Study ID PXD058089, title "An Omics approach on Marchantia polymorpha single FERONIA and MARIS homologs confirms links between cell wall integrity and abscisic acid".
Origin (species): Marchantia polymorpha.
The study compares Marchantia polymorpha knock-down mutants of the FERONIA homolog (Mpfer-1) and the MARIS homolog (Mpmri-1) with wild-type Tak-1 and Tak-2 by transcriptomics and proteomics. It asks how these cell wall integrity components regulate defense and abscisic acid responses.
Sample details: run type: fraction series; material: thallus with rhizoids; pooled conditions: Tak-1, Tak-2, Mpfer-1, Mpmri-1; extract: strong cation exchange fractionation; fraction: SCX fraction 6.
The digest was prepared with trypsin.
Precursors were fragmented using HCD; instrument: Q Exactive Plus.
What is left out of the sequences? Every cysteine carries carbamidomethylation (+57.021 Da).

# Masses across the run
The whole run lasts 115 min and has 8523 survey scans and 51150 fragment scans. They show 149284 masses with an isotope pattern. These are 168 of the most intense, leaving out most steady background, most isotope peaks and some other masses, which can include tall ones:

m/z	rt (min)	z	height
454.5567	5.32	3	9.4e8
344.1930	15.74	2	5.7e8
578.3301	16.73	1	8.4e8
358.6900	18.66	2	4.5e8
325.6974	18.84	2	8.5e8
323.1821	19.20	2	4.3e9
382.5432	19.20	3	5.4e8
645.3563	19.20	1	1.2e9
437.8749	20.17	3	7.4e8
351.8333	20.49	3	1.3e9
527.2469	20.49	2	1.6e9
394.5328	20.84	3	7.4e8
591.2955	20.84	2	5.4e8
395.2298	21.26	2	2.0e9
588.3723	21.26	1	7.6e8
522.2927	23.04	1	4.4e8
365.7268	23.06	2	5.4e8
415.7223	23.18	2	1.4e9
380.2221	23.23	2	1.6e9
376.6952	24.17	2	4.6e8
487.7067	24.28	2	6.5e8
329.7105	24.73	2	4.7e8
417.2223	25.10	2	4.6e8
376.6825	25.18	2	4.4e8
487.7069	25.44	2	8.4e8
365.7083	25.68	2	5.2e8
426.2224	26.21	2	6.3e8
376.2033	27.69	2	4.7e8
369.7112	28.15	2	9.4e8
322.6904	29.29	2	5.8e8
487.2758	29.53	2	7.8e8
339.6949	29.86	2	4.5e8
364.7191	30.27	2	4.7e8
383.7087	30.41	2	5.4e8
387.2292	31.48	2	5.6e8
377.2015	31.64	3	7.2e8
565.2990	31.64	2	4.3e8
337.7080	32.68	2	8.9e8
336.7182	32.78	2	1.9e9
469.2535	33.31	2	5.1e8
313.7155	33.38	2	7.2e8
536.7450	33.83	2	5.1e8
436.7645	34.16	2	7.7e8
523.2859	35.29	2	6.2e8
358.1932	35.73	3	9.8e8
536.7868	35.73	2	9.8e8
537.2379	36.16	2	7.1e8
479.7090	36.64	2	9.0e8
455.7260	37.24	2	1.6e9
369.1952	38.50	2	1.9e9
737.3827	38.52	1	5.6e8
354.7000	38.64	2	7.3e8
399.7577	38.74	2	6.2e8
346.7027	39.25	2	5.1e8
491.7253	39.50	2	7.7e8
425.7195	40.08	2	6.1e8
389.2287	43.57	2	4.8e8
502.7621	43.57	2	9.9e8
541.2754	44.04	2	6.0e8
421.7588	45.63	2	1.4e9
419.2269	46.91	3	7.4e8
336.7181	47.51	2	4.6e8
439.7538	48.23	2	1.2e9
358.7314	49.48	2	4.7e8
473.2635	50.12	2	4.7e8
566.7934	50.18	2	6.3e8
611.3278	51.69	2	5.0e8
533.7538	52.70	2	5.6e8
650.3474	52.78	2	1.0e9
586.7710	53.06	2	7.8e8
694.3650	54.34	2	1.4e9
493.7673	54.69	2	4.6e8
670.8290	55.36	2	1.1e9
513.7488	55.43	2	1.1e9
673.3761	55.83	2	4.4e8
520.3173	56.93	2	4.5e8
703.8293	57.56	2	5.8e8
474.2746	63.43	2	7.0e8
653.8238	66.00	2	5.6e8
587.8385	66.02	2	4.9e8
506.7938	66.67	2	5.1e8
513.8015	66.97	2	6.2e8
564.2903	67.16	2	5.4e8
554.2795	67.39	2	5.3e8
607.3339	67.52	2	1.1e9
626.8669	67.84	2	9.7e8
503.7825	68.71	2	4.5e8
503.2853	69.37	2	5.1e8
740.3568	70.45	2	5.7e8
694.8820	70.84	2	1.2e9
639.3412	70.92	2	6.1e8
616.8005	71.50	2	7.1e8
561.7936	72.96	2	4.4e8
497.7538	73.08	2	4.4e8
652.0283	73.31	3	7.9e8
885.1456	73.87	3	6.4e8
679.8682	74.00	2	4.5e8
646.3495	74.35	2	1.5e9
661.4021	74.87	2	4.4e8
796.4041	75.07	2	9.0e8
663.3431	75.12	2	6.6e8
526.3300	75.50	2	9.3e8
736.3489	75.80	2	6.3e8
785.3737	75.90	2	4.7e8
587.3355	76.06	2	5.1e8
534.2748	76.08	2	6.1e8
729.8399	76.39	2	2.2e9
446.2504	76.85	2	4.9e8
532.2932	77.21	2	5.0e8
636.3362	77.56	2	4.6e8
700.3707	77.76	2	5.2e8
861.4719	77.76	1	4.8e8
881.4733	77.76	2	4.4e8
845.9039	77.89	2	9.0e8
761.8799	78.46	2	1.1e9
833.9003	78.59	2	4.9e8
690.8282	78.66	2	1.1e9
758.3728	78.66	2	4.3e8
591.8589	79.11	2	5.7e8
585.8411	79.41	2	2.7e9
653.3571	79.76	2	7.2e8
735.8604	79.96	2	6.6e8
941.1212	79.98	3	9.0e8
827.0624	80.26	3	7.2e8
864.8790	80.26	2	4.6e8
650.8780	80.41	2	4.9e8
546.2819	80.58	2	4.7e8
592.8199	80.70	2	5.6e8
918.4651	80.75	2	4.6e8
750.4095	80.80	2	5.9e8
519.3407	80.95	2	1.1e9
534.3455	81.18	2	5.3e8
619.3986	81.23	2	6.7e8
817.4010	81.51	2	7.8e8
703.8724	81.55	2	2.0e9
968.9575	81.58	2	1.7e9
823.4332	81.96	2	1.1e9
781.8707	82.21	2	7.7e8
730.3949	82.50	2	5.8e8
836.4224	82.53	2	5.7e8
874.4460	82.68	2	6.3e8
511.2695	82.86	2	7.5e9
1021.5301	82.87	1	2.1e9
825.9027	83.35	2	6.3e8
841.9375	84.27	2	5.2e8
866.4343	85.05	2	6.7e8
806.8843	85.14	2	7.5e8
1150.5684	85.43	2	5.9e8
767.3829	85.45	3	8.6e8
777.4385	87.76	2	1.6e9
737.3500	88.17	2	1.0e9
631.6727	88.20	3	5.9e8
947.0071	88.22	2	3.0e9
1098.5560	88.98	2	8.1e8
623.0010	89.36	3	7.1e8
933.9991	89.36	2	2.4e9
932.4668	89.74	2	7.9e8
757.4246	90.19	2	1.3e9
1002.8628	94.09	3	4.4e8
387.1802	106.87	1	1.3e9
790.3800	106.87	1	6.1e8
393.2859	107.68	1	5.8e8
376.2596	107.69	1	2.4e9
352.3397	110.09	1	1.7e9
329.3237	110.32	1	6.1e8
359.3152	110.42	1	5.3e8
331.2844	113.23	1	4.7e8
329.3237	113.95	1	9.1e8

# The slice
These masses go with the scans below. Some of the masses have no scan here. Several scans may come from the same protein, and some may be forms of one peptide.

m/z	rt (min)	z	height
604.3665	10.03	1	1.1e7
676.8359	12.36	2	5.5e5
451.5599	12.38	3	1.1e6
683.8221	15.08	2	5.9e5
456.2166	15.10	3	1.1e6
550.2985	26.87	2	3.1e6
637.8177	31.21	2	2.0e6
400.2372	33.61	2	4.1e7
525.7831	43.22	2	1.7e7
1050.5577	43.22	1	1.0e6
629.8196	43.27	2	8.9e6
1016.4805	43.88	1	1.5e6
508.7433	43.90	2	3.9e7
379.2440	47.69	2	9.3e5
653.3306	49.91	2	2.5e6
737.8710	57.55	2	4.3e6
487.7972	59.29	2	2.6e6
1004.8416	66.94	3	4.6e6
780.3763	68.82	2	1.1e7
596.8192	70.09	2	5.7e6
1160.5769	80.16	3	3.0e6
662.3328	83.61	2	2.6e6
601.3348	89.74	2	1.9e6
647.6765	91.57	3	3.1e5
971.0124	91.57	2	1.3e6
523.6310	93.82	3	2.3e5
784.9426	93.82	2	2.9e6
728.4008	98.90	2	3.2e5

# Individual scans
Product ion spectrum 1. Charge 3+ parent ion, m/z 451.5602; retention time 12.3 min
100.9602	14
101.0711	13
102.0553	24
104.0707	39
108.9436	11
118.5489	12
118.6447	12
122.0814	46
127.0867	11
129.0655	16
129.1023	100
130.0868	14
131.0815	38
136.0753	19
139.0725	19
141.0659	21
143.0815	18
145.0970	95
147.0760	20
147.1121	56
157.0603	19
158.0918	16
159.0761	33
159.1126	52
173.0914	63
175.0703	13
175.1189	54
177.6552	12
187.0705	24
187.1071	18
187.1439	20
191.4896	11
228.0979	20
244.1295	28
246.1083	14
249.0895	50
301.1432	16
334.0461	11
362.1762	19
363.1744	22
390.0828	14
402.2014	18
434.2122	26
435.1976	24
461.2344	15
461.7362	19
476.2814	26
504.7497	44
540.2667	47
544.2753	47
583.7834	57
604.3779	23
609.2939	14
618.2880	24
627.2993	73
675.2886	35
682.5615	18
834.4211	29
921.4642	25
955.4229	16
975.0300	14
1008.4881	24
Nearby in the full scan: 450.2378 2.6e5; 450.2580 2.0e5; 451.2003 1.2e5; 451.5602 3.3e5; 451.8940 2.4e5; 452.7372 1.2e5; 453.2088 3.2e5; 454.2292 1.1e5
Fragment annotation:
| m/z | ion |
|---|---|
| 175.12 | y1 |
| 476.28 | y4 |
| 604.38 | y5 |
| 834.42 | y7 |
| 921.46 | y8 |
| 461.23 | y8(2+) |
| 1008.49 | y9 |
| 504.75 | y9(2+) |
| 540.27 | y10(2+) |
| 583.78 | y11(2+) |
| 627.30 | y12(2+) |
| 187.11 | b2 |
| 158.09 | y1-17 |
| 618.29 | y12-18(2+) |
| 159.11 | a2 |
| 228.10 | internal SSA-18 |
| 246.11 | internal SSA |
Interpretation: VSSASSDDKSTLR
Confidence: almost certain, 99%

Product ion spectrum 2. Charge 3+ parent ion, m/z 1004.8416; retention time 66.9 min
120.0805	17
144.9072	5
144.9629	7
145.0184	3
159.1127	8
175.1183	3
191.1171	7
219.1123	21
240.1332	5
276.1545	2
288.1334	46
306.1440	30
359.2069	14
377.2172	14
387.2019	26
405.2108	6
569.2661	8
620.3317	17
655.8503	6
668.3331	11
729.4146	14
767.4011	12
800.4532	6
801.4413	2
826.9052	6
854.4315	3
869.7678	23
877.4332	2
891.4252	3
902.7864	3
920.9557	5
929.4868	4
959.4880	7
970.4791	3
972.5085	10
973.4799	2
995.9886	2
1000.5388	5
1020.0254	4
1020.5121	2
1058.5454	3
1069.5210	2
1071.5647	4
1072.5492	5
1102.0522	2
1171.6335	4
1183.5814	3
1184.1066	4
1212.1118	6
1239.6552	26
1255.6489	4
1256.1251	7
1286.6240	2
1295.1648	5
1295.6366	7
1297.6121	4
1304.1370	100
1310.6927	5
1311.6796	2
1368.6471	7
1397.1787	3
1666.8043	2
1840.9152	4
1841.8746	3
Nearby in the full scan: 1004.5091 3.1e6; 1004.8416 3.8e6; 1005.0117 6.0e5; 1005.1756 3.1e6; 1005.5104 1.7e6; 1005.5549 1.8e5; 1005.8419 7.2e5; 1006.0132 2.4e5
Fragment annotation:
| m/z | ion |
|---|---|
| 276.15 | y2 |
| 729.41 | y6 |
| 800.45 | y7 |
| 929.49 | y8 |
| 1000.54 | y9 |
| 1071.56 | y10 |
| 1239.66 | y12 |
| 620.33 | y12(2+) |
| 1310.69 | y13 |
| 655.85 | y13(2+) |
| 877.43 | y20(2+) |
| 1840.92 | y21 |
| 920.96 | y21(2+) |
| 970.48 | y22(2+) |
| 1020.03 | y23(2+) |
| 1183.58 | y28(2+) |
| 1212.11 | y29(2+) |
| 1255.65 | y30(2+) |
| 1397.18 | y33(2+) |
| 219.11 | b2 |
| 306.14 | b3 |
| 405.21 | b4 |
| 973.48 | b12 |
| 1072.55 | b13 |
| 1171.63 | b14 |
| 1304.14 | b32(2+) |
| 288.13 | b3-18 |
| 387.20 | b4-18 |
| 1295.16 | b32-18(2+) |
| 1295.64 | b32-17(2+) |
| 191.12 | a2 |
| 377.22 | a4 |
| 240.13 | internal AAP |
| 120.08 | imm. F |
Interpretation: FASVPSGGGGGVVVSSGGGGGAAPAAAEAPKVEEK as its M+1 isotope
Confidence: almost certain, 99%

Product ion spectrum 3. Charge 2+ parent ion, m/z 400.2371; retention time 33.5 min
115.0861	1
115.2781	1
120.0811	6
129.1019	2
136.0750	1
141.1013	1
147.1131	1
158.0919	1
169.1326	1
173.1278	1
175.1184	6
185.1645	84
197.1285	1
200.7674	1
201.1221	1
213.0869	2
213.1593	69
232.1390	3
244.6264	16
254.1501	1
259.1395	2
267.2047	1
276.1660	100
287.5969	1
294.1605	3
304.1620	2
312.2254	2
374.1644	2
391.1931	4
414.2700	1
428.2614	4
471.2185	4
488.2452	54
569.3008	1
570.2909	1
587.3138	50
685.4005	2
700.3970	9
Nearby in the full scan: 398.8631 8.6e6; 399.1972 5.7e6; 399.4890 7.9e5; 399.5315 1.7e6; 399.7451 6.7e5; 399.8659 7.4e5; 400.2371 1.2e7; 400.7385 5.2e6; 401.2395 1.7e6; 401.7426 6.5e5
Fragment annotation:
| m/z | ion |
|---|---|
| 175.12 | y1 |
| 276.17 | y2 |
| 391.19 | y3 |
| 488.25 | y4 |
| 244.63 | y4(2+) |
| 587.31 | y5 |
| 294.16 | y5(2+) |
| 700.40 | y6 |
| 213.16 | b2 |
| 312.23 | b3 |
| 158.09 | y1-17 |
| 259.14 | y2-17 |
| 374.16 | y3-17 |
| 471.22 | y4-17 |
| 569.30 | y5-18 |
| 570.29 | y5-17 |
| 185.16 | a2 |
| 169.13 | internal VP-28 |
| 197.13 | internal VP |
| 213.09 | internal PD |
Interpretation: VIVPDTR
Confidence: almost certain, 99%

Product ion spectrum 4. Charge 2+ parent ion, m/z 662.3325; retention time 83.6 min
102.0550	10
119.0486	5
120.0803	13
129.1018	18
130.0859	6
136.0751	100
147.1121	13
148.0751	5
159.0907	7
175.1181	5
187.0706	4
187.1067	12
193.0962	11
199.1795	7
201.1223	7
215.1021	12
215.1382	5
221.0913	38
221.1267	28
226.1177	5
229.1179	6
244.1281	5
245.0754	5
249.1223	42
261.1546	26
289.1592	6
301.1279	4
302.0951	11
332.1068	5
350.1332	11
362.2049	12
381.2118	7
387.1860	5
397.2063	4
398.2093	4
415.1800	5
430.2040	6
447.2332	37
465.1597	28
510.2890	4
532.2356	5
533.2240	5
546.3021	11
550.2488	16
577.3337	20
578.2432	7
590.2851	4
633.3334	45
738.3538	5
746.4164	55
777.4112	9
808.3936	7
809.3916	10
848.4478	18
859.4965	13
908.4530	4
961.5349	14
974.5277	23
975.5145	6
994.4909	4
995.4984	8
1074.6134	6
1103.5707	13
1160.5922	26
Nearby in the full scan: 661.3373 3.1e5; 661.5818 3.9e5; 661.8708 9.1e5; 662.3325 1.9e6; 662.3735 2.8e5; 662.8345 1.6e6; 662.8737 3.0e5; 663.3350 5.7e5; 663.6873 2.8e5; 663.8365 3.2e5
Fragment annotation:
| m/z | ion |
|---|---|
| 147.11 | y1 |
| 261.15 | y2 |
| 447.23 | y3 |
| 546.30 | y4 |
| 633.33 | y5 |
| 746.42 | y6 |
| 859.50 | y7 |
| 974.53 | y8 |
| 1103.57 | y9 |
| 1160.59 | y10 |
| 221.09 | b2 |
| 350.13 | b3 |
| 465.16 | b4 |
| 578.24 | b5 |
| 129.10 | y1-18 |
| 130.09 | y1-17 |
| 244.13 | y2-17 |
| 430.20 | y3-17 |
| 193.10 | a2 |
| 550.25 | a5 |
| 187.07 | internal GE |
| 187.11 | internal SV |
| 201.12 | internal LS |
| 229.12 | internal DI |
| 245.08 | internal ED |
| 301.13 | internal WN |
| 302.10 | internal GED |
| 415.18 | internal GEDI |
| 102.06 | imm. E |
| 136.08 | imm. Y |
| 159.09 | imm. W |
Interpretation: YGEDILSVWNK
Confidence: almost certain, 99%

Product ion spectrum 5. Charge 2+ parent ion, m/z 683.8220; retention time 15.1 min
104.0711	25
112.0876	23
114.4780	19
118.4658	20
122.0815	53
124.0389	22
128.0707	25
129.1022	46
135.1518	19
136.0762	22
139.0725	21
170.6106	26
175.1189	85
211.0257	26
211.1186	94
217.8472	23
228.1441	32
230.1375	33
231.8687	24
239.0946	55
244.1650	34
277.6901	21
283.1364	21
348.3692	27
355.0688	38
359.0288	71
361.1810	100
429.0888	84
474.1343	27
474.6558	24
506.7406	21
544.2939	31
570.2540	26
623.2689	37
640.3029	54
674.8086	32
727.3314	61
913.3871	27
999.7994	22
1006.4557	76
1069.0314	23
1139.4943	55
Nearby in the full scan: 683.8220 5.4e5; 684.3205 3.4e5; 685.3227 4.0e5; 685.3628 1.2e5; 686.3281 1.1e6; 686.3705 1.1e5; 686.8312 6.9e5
Fragment annotation:
| m/z | ion |
|---|---|
| 175.12 | y1 |
| 361.18 | y3 |
| 727.33 | y7 |
| 913.39 | y9 |
| 1139.49 | y11 |
| 570.25 | y11(2+) |
| 228.14 | b2 |
| 640.30 | b6 |
| 1006.46 | b10 |
| 211.12 | b2-17 |
| 623.27 | b6-17 |
| 674.81 | prec-18(2+) |
| 112.09 | imm. R-17 |
Interpretation: ARPEGEPGPDGER
Confidence: highly likely, 90%

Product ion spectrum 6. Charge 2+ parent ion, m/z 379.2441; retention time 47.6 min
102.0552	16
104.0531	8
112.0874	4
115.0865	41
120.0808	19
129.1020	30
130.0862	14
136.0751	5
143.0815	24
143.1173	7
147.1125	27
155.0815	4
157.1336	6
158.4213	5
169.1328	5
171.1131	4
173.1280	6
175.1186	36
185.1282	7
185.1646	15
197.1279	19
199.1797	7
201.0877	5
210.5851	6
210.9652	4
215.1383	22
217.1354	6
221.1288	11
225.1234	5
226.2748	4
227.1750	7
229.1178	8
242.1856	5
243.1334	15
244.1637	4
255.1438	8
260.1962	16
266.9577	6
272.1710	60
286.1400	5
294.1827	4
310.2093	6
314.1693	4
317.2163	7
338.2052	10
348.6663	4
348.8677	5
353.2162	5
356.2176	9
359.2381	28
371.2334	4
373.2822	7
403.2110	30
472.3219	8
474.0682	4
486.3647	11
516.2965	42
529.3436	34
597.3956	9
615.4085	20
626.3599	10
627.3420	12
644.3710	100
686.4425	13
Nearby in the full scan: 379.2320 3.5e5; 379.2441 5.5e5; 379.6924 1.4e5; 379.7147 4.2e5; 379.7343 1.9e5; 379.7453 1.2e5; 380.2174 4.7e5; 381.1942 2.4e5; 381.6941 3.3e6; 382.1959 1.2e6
Fragment annotation:
| m/z | ion |
|---|---|
| 147.11 | y1 |
| 260.20 | y2 |
| 373.28 | y3 |
| 486.36 | y4 |
| 615.41 | y5 |
| 686.44 | y6 |
| 143.08 | b2 |
| 129.10 | y1-18 |
| 130.09 | y1-17 |
| 242.19 | y2-18 |
| 597.40 | y5-18 |
| 115.09 | a2 |
| 314.17 | internal AEL |
| 338.21 | internal ELL-18 |
| 356.22 | internal ELL |
| 102.06 | imm. E |
Interpretation: AAELLLK
Confidence: almost certain, 99%
Probable second peptide in the scan: LDGALIR/2 at m/z 379.23, with y1 175.12, b2 229.12, b3 286.14, y4 472.32, y5 529.34, y6 644.37

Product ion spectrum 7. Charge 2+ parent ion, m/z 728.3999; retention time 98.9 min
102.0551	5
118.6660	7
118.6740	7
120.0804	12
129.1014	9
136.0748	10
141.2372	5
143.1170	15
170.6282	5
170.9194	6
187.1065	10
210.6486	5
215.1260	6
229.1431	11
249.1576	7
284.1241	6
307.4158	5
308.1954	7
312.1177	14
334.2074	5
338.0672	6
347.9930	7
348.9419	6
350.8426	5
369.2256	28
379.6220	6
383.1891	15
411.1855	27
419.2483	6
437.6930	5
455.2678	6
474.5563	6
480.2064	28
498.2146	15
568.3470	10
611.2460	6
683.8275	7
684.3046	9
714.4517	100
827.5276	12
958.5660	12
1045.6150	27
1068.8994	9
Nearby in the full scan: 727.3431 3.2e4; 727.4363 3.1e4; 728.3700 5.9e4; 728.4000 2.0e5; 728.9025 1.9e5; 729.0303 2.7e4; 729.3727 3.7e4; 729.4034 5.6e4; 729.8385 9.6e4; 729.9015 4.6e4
Fragment annotation:
| m/z | ion |
|---|---|
| 714.45 | y6 |
| 827.53 | y7 |
| 958.57 | y8 |
| 1045.62 | y9 |
| 312.12 | b3 |
| 411.19 | b4 |
| 498.21 | b5 |
| 129.10 | y1-18 |
| 480.21 | b5-18 |
| 611.25 | b6-18 |
| 284.12 | a3 |
| 383.19 | a4 |
| 187.11 | internal VS |
| 308.20 | internal LPP |
| 568.35 | internal PPLFL |
| 102.06 | imm. E |
| 120.08 | imm. F |
Interpretation: [-17.0265]-QEAVSMLPPLFLK
Confidence: highly likely, 90%

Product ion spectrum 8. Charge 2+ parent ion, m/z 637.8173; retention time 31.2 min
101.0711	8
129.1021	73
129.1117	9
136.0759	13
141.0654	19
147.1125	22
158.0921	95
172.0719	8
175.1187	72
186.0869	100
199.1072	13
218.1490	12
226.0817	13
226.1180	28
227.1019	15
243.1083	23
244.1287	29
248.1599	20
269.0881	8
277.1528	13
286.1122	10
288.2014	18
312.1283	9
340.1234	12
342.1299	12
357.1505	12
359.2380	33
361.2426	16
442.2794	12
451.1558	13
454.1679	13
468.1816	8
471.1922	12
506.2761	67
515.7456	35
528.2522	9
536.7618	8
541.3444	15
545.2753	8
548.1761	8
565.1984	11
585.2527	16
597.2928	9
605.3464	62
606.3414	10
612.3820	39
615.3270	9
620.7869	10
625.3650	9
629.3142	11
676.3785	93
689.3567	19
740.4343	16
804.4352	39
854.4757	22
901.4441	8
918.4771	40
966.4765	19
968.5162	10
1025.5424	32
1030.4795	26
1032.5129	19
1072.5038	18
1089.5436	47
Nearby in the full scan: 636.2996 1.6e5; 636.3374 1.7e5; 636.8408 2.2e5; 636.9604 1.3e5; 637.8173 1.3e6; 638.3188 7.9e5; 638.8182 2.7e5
Fragment annotation:
| m/z | ion |
|---|---|
| 175.12 | y1 |
| 288.20 | y2 |
| 359.24 | y3 |
| 506.28 | y4 |
| 605.35 | y5 |
| 676.38 | y6 |
| 804.44 | y7 |
| 918.48 | y8 |
| 1032.51 | y9 |
| 1089.54 | y10 |
| 545.28 | y10(2+) |
| 186.09 | b2 |
| 243.11 | b3 |
| 357.15 | b4 |
| 471.19 | b5 |
| 442.28 | y4-64 |
| 541.34 | y5-64 |
| 612.38 | y6-64 |
| 740.43 | y7-64 |
| 854.48 | y8-64 |
| 901.44 | y8-17 |
| 1025.54 | y10-64 |
| 1072.50 | y10-17 |
| 536.76 | y10-17(2+) |
| 226.08 | b3-17 |
| 340.12 | b4-17 |
| 454.17 | b5-17 |
| 158.09 | a2 |
| 172.07 | internal GN |
| 286.11 | internal GNN |
| 101.07 | imm. Q |
| 129.11 | imm. R |
Interpretation: NAGNNQAVM[+15.9949]ALR
Confidence: almost certain, 99%

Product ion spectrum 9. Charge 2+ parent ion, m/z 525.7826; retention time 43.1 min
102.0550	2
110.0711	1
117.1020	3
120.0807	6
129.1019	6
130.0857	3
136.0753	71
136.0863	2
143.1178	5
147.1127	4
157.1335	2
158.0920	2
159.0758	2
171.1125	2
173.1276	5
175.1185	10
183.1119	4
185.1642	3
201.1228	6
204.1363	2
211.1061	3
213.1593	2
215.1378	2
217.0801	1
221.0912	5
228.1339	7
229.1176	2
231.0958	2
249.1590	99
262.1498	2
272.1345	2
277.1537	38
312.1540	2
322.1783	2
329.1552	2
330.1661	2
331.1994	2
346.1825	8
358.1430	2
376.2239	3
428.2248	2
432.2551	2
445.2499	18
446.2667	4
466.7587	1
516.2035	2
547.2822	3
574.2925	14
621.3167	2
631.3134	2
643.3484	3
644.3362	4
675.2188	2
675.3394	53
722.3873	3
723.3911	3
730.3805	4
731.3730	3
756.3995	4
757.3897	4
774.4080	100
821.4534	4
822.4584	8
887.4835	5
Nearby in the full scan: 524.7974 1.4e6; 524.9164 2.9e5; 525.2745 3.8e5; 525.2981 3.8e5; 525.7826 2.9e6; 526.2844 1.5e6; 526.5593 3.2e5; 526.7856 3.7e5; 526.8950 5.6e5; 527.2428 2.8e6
Fragment annotation:
| m/z | ion |
|---|---|
| 175.12 | y1 |
| 346.18 | y3 |
| 445.25 | y4 |
| 574.29 | y5 |
| 675.34 | y6 |
| 774.41 | y7 |
| 887.48 | y8 |
| 277.15 | b2 |
| 376.22 | b3 |
| 158.09 | y1-17 |
| 272.13 | y2-17 |
| 329.16 | y3-17 |
| 428.22 | y4-17 |
| 756.40 | y7-18 |
| 249.16 | a2 |
| 173.13 | internal VT-28 |
| 183.11 | internal VT-18 |
| 185.16 | internal IV-28 |
| 201.12 | internal VT |
| 211.11 | internal EV-18 |
| 213.16 | internal IV |
| 229.12 | internal EV |
| 231.10 | internal TE |
| 312.15 | internal VTE-18 |
| 330.17 | internal VTE |
| 102.06 | imm. E |
| 136.08 | imm. Y |
Interpretation: YIVTEVGNR
Confidence: almost certain, 99%

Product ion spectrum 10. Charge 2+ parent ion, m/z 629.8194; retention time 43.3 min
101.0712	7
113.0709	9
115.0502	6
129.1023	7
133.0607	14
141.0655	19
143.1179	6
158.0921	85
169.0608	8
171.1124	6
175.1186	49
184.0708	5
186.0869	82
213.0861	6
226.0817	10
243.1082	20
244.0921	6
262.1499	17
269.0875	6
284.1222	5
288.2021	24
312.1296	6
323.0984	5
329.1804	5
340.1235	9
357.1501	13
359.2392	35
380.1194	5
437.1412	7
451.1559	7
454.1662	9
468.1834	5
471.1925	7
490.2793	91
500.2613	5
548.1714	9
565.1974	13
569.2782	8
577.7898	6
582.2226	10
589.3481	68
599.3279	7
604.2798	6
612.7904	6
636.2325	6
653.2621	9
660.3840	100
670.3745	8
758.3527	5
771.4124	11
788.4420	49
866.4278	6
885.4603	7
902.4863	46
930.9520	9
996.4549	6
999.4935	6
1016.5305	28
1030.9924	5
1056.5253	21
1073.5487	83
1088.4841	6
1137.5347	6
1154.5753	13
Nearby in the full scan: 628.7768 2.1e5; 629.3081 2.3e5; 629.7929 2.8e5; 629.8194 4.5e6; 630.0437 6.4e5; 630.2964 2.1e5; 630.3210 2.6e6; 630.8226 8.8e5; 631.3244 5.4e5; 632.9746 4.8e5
Against scan 8, this peptide measures about 16.00 Da lighter. The peaks in common include scan 8's b2, b3, b4, b5, y1, y2 and y3. Shifted by that mass: that scan's y4 to 490.28, y5 to 589.35, y6 to 660.38, y7 to 788.44, y8 to 902.49.
Fragment annotation:
| m/z | ion |
|---|---|
| 175.12 | y1 |
| 288.20 | y2 |
| 359.24 | y3 |
| 490.28 | y4 |
| 589.35 | y5 |
| 660.38 | y6 |
| 788.44 | y7 |
| 902.49 | y8 |
| 1016.53 | y9 |
| 1073.55 | y10 |
| 186.09 | b2 |
| 243.11 | b3 |
| 357.15 | b4 |
| 471.19 | b5 |
| 771.41 | y7-17 |
| 885.46 | y8-17 |
| 999.49 | y9-17 |
| 1056.53 | y10-17 |
| 169.06 | b2-17 |
| 226.08 | b3-17 |
| 340.12 | b4-17 |
| 454.17 | b5-17 |
| 582.22 | b6-17 |
| 653.26 | b7-17 |
| 158.09 | a2 |
| 143.12 | internal AV-28 |
| 171.11 | internal AV |
| 101.07 | imm. Q |
Interpretation: NAGNNQAVMALR
Confidence: almost certain, 99%

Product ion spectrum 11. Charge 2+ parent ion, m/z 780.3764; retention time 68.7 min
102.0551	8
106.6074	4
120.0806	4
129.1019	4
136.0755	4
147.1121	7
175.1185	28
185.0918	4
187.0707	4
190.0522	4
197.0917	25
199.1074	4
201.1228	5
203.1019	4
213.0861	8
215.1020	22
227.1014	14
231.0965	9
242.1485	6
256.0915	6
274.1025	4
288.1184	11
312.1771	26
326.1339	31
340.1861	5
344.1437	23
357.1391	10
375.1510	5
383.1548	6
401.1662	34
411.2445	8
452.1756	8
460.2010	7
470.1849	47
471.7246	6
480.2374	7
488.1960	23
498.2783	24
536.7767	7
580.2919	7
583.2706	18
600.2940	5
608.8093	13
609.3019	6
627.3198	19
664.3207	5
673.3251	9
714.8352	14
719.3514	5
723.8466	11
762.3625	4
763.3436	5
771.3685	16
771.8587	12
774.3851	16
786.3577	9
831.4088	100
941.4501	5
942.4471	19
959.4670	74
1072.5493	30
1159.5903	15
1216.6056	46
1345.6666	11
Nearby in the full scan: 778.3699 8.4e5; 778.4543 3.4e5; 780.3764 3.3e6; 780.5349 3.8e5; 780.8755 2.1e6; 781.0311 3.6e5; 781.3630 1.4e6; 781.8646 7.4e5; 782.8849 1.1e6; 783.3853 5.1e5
Fragment annotation:
| m/z | ion |
|---|---|
| 175.12 | y1 |
| 312.18 | y2 |
| 411.24 | y3 |
| 498.28 | y4 |
| 627.32 | y5 |
| 774.39 | y6 |
| 831.41 | y7 |
| 959.47 | y8 |
| 480.24 | y8(2+) |
| 1072.55 | y9 |
| 536.78 | y9(2+) |
| 1159.59 | y10 |
| 580.29 | y10(2+) |
| 1216.61 | y11 |
| 608.81 | y11(2+) |
| 673.33 | y12(2+) |
| 723.85 | y13(2+) |
| 215.10 | b2 |
| 344.14 | b3 |
| 401.17 | b4 |
| 488.20 | b5 |
| 786.36 | b8 |
| 609.30 | y5-18 |
| 941.45 | y8-18 |
| 942.45 | y8-17 |
| 471.72 | y8-17(2+) |
| 600.29 | y11-17(2+) |
| 664.32 | y12-18(2+) |
| 197.09 | b2-18 |
| 326.13 | b3-18 |
| 383.15 | b4-18 |
| 470.18 | b5-18 |
| 583.27 | b6-18 |
| 460.20 | a5 |
| 771.37 | prec-18(2+) |
| 771.86 | prec-17(2+) |
| 187.07 | internal EG |
| 201.12 | internal SL |
| 203.10 | internal TE-28 |
| 213.09 | internal TE-18 |
| 231.10 | internal TE |
| 242.15 | internal LQ |
| 256.09 | internal EGS-18 |
| 274.10 | internal EGS |
| 288.12 | internal TEG |
| 375.15 | internal TEGS |
| 102.06 | imm. E |
| 120.08 | imm. F |
Interpretation: [+42.0106]-ATEGSLQGFESVHR
Confidence: almost certain, 99%

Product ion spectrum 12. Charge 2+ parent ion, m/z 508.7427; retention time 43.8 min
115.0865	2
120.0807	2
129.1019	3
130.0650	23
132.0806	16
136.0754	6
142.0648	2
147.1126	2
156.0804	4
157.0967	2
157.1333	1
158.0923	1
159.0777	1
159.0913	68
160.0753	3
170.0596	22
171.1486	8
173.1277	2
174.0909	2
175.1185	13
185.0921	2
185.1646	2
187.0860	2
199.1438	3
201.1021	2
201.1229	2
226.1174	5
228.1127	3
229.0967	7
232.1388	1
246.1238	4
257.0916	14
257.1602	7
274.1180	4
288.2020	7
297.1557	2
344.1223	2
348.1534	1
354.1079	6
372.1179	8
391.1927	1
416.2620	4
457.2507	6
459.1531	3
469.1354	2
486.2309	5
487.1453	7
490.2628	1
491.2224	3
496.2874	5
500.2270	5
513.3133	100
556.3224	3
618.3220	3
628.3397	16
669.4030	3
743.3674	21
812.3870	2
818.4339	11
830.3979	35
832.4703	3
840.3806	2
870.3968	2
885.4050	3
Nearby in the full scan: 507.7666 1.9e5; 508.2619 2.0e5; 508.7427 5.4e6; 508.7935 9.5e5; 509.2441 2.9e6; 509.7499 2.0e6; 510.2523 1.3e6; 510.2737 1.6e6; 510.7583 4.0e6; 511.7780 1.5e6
Fragment annotation:
| m/z | ion |
|---|---|
| 175.12 | y1 |
| 288.20 | y2 |
| 416.26 | y3 |
| 513.31 | y4 |
| 257.16 | y4(2+) |
| 628.34 | y5 |
| 743.37 | y6 |
| 830.40 | y7 |
| 274.12 | b2 |
| 158.09 | y1-17 |
| 496.29 | y4-17 |
| 812.39 | y7-18 |
| 246.12 | a2 |
| 500.23 | prec-17(2+) |
| 226.12 | internal PQ |
| 159.09 | imm. W |
Interpretation: WSDDPQLR
Confidence: almost certain, 99%

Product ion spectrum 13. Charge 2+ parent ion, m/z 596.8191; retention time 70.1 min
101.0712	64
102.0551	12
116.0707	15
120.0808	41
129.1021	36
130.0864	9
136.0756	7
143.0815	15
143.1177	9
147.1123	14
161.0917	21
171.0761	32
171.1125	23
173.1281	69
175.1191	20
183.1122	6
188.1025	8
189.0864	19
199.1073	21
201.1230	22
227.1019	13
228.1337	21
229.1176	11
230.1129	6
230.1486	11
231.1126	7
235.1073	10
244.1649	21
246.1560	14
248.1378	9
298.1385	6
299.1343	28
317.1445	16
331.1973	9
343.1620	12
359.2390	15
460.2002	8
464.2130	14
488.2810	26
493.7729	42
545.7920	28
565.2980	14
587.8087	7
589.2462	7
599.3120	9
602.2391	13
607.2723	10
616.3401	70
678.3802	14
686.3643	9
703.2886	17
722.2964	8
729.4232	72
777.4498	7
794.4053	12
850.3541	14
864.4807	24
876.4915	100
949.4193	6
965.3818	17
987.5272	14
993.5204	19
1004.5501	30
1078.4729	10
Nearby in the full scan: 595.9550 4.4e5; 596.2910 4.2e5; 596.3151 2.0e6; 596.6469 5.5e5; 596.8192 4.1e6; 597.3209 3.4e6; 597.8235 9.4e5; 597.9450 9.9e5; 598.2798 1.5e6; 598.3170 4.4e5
Fragment annotation:
| m/z | ion |
|---|---|
| 175.12 | y1 |
| 246.16 | y2 |
| 359.24 | y3 |
| 488.28 | y4 |
| 616.34 | y5 |
| 729.42 | y6 |
| 876.49 | y7 |
| 1004.55 | y8 |
| 189.09 | b2 |
| 317.14 | b3 |
| 464.21 | b4 |
| 599.31 | y5-17 |
| 987.53 | y8-17 |
| 493.77 | y8-18(2+) |
| 171.08 | b2-18 |
| 299.13 | b3-18 |
| 161.09 | a2 |
| 587.81 | prec-18(2+) |
| 230.11 | internal TQ |
| 101.07 | imm. Q |
| 102.06 | imm. E |
| 120.08 | imm. F |
Interpretation: STQFIQELAR
Confidence: almost certain, 99%

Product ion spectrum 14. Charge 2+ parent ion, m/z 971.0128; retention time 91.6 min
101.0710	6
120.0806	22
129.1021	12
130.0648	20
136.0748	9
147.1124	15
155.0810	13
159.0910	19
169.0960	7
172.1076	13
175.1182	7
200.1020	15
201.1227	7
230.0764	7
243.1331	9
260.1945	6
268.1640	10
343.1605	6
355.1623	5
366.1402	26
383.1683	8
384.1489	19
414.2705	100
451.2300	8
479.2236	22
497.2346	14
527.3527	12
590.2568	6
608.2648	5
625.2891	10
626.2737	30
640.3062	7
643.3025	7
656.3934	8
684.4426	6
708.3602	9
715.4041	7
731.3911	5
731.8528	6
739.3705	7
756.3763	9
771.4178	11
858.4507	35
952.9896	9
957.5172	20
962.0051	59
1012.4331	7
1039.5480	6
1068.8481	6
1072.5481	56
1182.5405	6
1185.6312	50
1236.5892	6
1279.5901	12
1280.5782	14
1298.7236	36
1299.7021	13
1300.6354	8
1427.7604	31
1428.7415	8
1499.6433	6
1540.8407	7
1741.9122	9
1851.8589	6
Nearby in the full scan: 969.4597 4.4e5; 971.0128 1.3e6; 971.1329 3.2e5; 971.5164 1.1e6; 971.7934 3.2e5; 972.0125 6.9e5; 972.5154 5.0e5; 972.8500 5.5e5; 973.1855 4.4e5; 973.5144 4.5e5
Fragment annotation:
| m/z | ion |
|---|---|
| 147.11 | y1 |
| 260.19 | y2 |
| 414.27 | y4 |
| 527.35 | y5 |
| 656.39 | y6 |
| 771.42 | y7 |
| 858.45 | y8 |
| 957.52 | y9 |
| 1072.55 | y10 |
| 1185.63 | y11 |
| 1298.72 | y12 |
| 1427.76 | y13 |
| 1540.84 | y14 |
| 1741.91 | y17 |
| 200.10 | b2 |
| 643.30 | b7 |
| 756.38 | b8 |
| 129.10 | y1-18 |
| 383.17 | b5-18 |
| 384.15 | b5-17 |
| 497.23 | b6-17 |
| 625.29 | b7-18 |
| 626.27 | b7-17 |
| 101.07 | a1 |
| 172.11 | a2 |
| 962.01 | prec-18(2+) |
| 155.08 | internal PG |
| 201.12 | internal SL |
| 243.13 | internal LE |
| 268.16 | internal LPG |
Interpretation: QAGGSLELLDVSDELPGLK
Confidence: almost certain, 99%

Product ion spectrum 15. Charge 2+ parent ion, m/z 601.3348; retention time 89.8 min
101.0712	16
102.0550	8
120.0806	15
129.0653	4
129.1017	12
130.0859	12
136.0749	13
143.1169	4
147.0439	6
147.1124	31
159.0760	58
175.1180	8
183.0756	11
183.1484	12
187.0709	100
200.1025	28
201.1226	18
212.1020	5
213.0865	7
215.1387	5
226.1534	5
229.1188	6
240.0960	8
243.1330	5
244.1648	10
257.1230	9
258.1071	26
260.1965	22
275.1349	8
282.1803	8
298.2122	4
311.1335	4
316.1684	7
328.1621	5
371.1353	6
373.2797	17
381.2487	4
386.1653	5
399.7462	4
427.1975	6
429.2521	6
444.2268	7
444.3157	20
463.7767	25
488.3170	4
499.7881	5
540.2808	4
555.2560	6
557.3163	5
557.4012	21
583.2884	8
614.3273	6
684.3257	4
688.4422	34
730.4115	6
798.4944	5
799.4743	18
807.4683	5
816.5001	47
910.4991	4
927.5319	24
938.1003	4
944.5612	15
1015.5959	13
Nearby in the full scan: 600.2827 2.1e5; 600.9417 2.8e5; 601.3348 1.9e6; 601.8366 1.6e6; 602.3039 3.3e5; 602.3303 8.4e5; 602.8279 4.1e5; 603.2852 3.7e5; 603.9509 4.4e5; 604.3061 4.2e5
Fragment annotation:
| m/z | ion |
|---|---|
| 147.11 | y1 |
| 260.20 | y2 |
| 373.28 | y3 |
| 444.32 | y4 |
| 557.40 | y5 |
| 688.44 | y6 |
| 816.50 | y7 |
| 944.56 | y8 |
| 1015.60 | y9 |
| 187.07 | b2 |
| 258.11 | b3 |
| 386.17 | b4 |
| 129.10 | y1-18 |
| 130.09 | y1-17 |
| 799.47 | y7-17 |
| 927.53 | y8-17 |
| 499.79 | y9-17(2+) |
| 240.10 | b3-18 |
| 159.08 | a2 |
| 200.10 | internal AQ |
| 257.12 | internal QQ |
| 298.21 | internal LAL |
| 316.17 | internal MLA |
| 328.16 | internal AQQ |
| 429.25 | internal MLAL |
| 444.23 | internal QMLA |
| 101.07 | imm. Q |
Interpretation: DAAQQMLALLK
Confidence: almost certain, 99%

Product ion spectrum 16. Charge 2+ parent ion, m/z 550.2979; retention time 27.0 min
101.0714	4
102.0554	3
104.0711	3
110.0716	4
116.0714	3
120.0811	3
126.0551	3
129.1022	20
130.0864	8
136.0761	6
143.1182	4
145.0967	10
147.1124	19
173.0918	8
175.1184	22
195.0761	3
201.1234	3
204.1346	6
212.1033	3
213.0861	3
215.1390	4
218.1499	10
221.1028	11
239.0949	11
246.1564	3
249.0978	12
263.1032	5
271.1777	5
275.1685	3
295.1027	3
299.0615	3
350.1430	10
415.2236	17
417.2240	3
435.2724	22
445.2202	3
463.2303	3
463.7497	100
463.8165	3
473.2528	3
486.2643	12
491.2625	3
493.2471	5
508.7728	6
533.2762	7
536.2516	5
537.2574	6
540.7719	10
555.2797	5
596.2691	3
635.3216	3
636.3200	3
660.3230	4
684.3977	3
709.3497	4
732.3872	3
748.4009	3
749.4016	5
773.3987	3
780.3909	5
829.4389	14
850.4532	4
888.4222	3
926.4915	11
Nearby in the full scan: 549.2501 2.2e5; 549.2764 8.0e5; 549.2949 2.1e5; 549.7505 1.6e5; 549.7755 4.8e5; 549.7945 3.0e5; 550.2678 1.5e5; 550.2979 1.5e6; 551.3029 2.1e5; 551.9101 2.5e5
Fragment annotation: none made
Interpretation: no peptide assigned

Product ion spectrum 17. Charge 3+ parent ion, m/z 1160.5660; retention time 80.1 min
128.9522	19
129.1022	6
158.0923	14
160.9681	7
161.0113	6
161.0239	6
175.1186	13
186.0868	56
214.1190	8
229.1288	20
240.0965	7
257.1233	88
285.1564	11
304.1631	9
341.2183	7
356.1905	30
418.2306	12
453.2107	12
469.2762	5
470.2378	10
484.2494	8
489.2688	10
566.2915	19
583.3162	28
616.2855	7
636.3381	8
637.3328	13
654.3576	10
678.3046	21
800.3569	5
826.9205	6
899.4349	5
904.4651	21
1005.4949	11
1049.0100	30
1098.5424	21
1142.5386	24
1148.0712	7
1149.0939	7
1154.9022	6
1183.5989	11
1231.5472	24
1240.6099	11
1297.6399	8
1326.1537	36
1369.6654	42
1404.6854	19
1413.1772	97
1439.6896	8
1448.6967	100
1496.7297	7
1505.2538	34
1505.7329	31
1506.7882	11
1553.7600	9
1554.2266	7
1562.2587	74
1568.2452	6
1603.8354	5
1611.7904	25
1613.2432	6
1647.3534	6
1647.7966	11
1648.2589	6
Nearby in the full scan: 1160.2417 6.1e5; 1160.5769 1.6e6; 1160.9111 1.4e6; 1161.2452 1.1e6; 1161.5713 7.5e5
Fragment annotation:
| m/z | ion |
|---|---|
| 175.12 | y1 |
| 304.16 | y2 |
| 678.30 | y6 |
| 1231.55 | y11 |
| 616.29 | y11(2+) |
| 904.47 | y16(2+) |
| 1005.49 | y18(2+) |
| 1049.01 | y19(2+) |
| 1098.54 | y20(2+) |
| 1148.07 | y21(2+) |
| 1183.60 | y22(2+) |
| 1240.61 | y23(2+) |
| 1297.64 | y24(2+) |
| 1326.15 | y25(2+) |
| 1369.67 | y26(2+) |
| 1413.18 | y27(2+) |
| 1448.70 | y28(2+) |
| 1505.25 | y29(2+) |
| 1562.26 | y30(2+) |
| 1611.79 | y31(2+) |
| 186.09 | b2 |
| 257.12 | b3 |
| 356.19 | b4 |
| 470.24 | b5 |
| 583.32 | b6 |
| 654.36 | b7 |
| 1439.69 | y13-18 |
| 1404.69 | y27-17(2+) |
| 1496.73 | y29-17(2+) |
| 1553.76 | y30-17(2+) |
| 240.10 | b3-17 |
| 453.21 | b5-17 |
| 566.29 | b6-17 |
| 636.34 | b7-18 |
| 637.33 | b7-17 |
| 158.09 | a2 |
| 229.13 | a3 |
| 214.12 | internal VN |
| 285.16 | internal AVN |
Interpretation: NAAVNLASSGNNAVVSSDRPPLLPLNNDASSEER as its M+1 isotope
Confidence: highly likely, 90%

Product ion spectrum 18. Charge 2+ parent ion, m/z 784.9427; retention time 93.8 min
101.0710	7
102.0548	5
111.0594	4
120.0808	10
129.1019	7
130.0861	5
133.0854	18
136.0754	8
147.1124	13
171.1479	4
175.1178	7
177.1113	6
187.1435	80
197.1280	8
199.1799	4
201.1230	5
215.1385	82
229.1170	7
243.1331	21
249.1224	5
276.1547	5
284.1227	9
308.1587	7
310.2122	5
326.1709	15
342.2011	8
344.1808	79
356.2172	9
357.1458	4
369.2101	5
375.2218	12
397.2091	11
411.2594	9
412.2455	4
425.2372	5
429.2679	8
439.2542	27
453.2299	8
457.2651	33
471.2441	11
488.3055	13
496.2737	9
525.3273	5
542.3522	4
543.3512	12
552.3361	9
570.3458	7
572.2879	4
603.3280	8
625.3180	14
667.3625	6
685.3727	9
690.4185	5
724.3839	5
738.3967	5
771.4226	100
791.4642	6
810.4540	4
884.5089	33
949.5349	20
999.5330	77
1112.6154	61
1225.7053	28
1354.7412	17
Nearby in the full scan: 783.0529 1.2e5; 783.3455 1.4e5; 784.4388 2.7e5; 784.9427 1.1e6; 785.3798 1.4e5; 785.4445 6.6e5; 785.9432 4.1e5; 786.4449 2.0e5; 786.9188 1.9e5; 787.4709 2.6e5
Fragment annotation:
| m/z | ion |
|---|---|
| 147.11 | y1 |
| 276.15 | y2 |
| 375.22 | y3 |
| 488.31 | y4 |
| 603.33 | y5 |
| 771.42 | y7 |
| 884.51 | y8 |
| 999.53 | y9 |
| 1112.62 | y10 |
| 1225.71 | y11 |
| 1354.74 | y12 |
| 215.14 | b2 |
| 344.18 | b3 |
| 457.27 | b4 |
| 570.35 | b5 |
| 685.37 | b6 |
| 129.10 | y1-18 |
| 130.09 | y1-17 |
| 197.13 | b2-18 |
| 326.17 | b3-18 |
| 439.25 | b4-18 |
| 552.34 | b5-18 |
| 667.36 | b6-18 |
| 187.14 | a2 |
| 429.27 | a4 |
| 542.35 | a5 |
| 201.12 | internal LD-28 |
| 229.12 | internal LD |
| 243.13 | internal LE |
| 284.12 | internal PAD |
| 342.20 | internal LLD |
| 356.22 | internal LEL |
| 397.21 | internal DLPA |
| 471.24 | internal ELLD |
| 496.27 | internal PADIV |
| 625.32 | internal PADIVE |
| 102.05 | imm. E |
Interpretation: TLELLDLPADIVEK
Confidence: almost certain, 99%

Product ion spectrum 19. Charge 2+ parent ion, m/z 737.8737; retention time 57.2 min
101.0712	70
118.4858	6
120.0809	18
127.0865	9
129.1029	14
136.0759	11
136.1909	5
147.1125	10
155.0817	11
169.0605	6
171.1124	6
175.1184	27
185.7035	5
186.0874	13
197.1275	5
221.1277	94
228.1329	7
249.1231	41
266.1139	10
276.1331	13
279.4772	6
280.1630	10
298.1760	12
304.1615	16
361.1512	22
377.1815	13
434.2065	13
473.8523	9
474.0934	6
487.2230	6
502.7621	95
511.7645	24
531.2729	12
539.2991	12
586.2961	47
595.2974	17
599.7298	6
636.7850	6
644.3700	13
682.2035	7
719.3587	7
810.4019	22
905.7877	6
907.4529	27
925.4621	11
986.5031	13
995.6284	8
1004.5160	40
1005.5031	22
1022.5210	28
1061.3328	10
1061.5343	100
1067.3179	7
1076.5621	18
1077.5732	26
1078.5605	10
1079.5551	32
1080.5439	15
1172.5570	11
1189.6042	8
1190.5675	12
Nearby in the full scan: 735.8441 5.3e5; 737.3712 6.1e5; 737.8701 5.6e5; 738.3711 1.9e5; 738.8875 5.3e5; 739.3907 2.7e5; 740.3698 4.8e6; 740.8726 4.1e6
Fragment annotation: none made
Interpretation: unassigned

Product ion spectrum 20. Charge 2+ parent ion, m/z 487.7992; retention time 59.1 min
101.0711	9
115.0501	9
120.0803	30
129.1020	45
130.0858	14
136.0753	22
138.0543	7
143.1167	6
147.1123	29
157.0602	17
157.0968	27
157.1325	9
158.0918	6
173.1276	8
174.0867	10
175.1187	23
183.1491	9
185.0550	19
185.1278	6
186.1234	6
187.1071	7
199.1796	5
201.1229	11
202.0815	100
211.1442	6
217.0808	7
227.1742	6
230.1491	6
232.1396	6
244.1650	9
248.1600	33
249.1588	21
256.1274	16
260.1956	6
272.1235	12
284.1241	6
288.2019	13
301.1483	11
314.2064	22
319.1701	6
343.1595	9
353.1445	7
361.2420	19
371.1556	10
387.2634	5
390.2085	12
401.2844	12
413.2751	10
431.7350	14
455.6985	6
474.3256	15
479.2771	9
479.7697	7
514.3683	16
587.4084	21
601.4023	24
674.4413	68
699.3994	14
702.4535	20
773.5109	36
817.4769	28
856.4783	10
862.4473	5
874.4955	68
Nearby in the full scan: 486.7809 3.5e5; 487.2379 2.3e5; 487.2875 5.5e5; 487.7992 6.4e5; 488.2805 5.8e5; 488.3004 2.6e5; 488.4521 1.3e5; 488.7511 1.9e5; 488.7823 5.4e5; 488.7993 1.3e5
Fragment annotation:
| m/z | ion |
|---|---|
| 147.11 | y1 |
| 248.16 | y2 |
| 361.24 | y3 |
| 474.33 | y4 |
| 587.41 | y5 |
| 674.44 | y6 |
| 773.51 | y7 |
| 387.26 | y7(2+) |
| 202.08 | b2 |
| 301.15 | b3 |
| 129.10 | y1-18 |
| 130.09 | y1-17 |
| 230.15 | y2-18 |
| 185.06 | b2-17 |
| 284.12 | b3-17 |
| 371.16 | b4-17 |
| 174.09 | a2 |
| 479.28 | prec-17(2+) |
| 314.21 | internal SLL |
| 413.28 | internal VSLL |
Interpretation: SNVSLLITK
Confidence: almost certain, 99%

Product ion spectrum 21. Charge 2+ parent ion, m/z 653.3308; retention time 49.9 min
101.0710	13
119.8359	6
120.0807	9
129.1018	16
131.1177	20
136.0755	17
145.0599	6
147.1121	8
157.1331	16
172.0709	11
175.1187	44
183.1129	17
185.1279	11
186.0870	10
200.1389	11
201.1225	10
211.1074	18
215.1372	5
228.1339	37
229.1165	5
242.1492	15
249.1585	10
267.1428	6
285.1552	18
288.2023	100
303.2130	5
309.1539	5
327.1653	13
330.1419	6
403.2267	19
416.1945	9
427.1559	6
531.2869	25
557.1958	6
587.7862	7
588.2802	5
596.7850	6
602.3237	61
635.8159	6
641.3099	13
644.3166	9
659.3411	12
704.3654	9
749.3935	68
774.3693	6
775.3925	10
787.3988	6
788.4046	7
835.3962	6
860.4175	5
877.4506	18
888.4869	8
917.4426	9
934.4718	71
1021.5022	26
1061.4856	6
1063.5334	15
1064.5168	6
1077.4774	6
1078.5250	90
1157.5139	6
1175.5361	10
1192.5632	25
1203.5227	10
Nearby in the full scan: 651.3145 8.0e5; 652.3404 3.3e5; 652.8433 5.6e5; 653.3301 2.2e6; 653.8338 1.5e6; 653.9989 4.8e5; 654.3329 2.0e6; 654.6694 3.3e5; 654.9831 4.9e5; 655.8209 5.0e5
Fragment annotation:
| m/z | ion |
|---|---|
| 175.12 | y1 |
| 288.20 | y2 |
| 403.23 | y3 |
| 531.29 | y4 |
| 602.32 | y5 |
| 749.39 | y6 |
| 877.45 | y7 |
| 934.47 | y8 |
| 1021.50 | y9 |
| 1078.53 | y10 |
| 1192.56 | y11 |
| 596.79 | y11(2+) |
| 228.13 | b2 |
| 285.16 | b3 |
| 860.42 | y7-17 |
| 917.44 | y8-17 |
| 1175.54 | y11-17 |
| 587.79 | y11-18(2+) |
| 588.28 | y11-17(2+) |
| 211.11 | b2-17 |
| 267.14 | b3-18 |
| 200.14 | a2 |
| 145.06 | internal GS |
| 172.07 | internal NG |
| 186.09 | internal GQ |
| 201.12 | internal DI-28 |
| 229.12 | internal DI |
| 330.14 | internal GSGQ |
| 101.07 | imm. Q |
| 120.08 | imm. F |
Interpretation: INGSGQFAQDIR
Confidence: almost certain, 99%

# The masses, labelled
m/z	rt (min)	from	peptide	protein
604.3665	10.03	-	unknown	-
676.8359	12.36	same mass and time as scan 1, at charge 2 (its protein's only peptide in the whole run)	VSSASSDDKSTLR	Uncharacterized protein (A0A176WJ89) (rests on one peptide)
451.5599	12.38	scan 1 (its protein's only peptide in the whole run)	VSSASSDDKSTLR	Uncharacterized protein (A0A176WJ89) (rests on one peptide)
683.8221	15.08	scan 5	ARPEGEPGPDGER	SAM-dependent MTase RsmB/NOP-type domain-containing protein (A0AAF6AXL6)
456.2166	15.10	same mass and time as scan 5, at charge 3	ARPEGEPGPDGER	SAM-dependent MTase RsmB/NOP-type domain-containing protein (A0AAF6AXL6)
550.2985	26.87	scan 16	unknown	-
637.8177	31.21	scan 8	NAGNNQAVM[+15.9949]ALR	mRNA cap-binding protein (A0AAF6BNP0)
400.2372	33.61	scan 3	VIVPDTR	AB hydrolase-1 domain-containing protein (A0AAF6ANC1)
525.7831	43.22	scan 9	YIVTEVGNR	AB hydrolase-1 domain-containing protein (A0AAF6ANC1)
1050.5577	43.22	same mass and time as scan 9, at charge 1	YIVTEVGNR	AB hydrolase-1 domain-containing protein (A0AAF6ANC1)
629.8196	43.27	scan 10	NAGNNQAVMALR	mRNA cap-binding protein (A0AAF6BNP0)
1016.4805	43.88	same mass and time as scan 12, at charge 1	WSDDPQLR	AB hydrolase-1 domain-containing protein (A0AAF6ANC1)
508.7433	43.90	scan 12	WSDDPQLR	AB hydrolase-1 domain-containing protein (A0AAF6ANC1)
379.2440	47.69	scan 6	AAELLLK	Uncharacterized protein (A0A176VGH4)
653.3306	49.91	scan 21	INGSGQFAQDIR	SAM-dependent MTase RsmB/NOP-type domain-containing protein (A0AAF6AXL6)
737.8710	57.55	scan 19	unknown	-
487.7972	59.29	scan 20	SNVSLLITK	SAM-dependent MTase RsmB/NOP-type domain-containing protein (A0AAF6AXL6)
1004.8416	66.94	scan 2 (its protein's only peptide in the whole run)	FASVPSGGGGGVVVSSGGGGGAAPAAAEAPKVEEK as its M+1 isotope	Uncharacterized protein (A0A176VV37) (rests on one peptide)
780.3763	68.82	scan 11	[+42.0106]-ATEGSLQGFESVHR	Beta-ureidopropionase (A0A176WLG1)
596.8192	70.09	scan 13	STQFIQELAR	Beta-ureidopropionase (A0A176WLG1)
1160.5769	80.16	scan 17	NAAVNLASSGNNAVVSSDRPPLLPLNNDASSEER as its M+1 isotope	mRNA cap-binding protein (A0AAF6BNP0)
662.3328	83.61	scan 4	YGEDILSVWNK	mRNA cap-binding protein (A0AAF6BNP0)
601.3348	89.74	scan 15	DAAQQMLALLK	Uncharacterized protein (A0A176VGH4)
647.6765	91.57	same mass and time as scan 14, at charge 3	QAGGSLELLDVSDELPGLK	SAM-dependent MTase RsmB/NOP-type domain-containing protein (A0AAF6AXL6)
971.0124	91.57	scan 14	QAGGSLELLDVSDELPGLK	SAM-dependent MTase RsmB/NOP-type domain-containing protein (A0AAF6AXL6)
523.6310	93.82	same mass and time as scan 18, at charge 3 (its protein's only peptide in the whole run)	TLELLDLPADIVEK	Uncharacterized protein (A0A176VED4) (rests on one peptide)
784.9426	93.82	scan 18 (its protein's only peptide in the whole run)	TLELLDLPADIVEK	Uncharacterized protein (A0A176VED4) (rests on one peptide)
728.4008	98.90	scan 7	[-17.0265]-QEAVSMLPPLFLK	SAM-dependent MTase RsmB/NOP-type domain-containing protein (A0AAF6AXL6)

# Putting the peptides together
- Scans 3, 9 and 12: 3 peptides of AB hydrolase-1 domain-containing protein (Mp_1g09640, A0AAF6ANC1). These scans cover residues 12-20, 59-65 and 186-193 of its 326 residues.
- Scans 4, 8, 10 and 17: 3 peptides of mRNA cap-binding protein (Mp_6g05050, A0AAF6BNP0). These scans cover residues 17-50 and 200-222 of its 259 residues.
- Scans 5, 7, 14, 20 and 21: 5 peptides of SAM-dependent MTase RsmB/NOP-type domain-containing protein (Mp_3g05200, A0AAF6AXL6). These scans cover residues 34-46, 90-101, 172-184, 367-385 and 813-821 of its 865 residues.
- Scans 6 and 15: 2 peptides of Uncharacterized protein (AXG93_2584s1320, A0A176VGH4). These scans cover residues 445-451 and 1640-1650 of its 1748 residues.
- Scans 11 and 13: 2 peptides of Beta-ureidopropionase (AXG93_3037s1020, A0A176WLG1). These scans cover residues 2-15 and 187-196 of its 436 residues.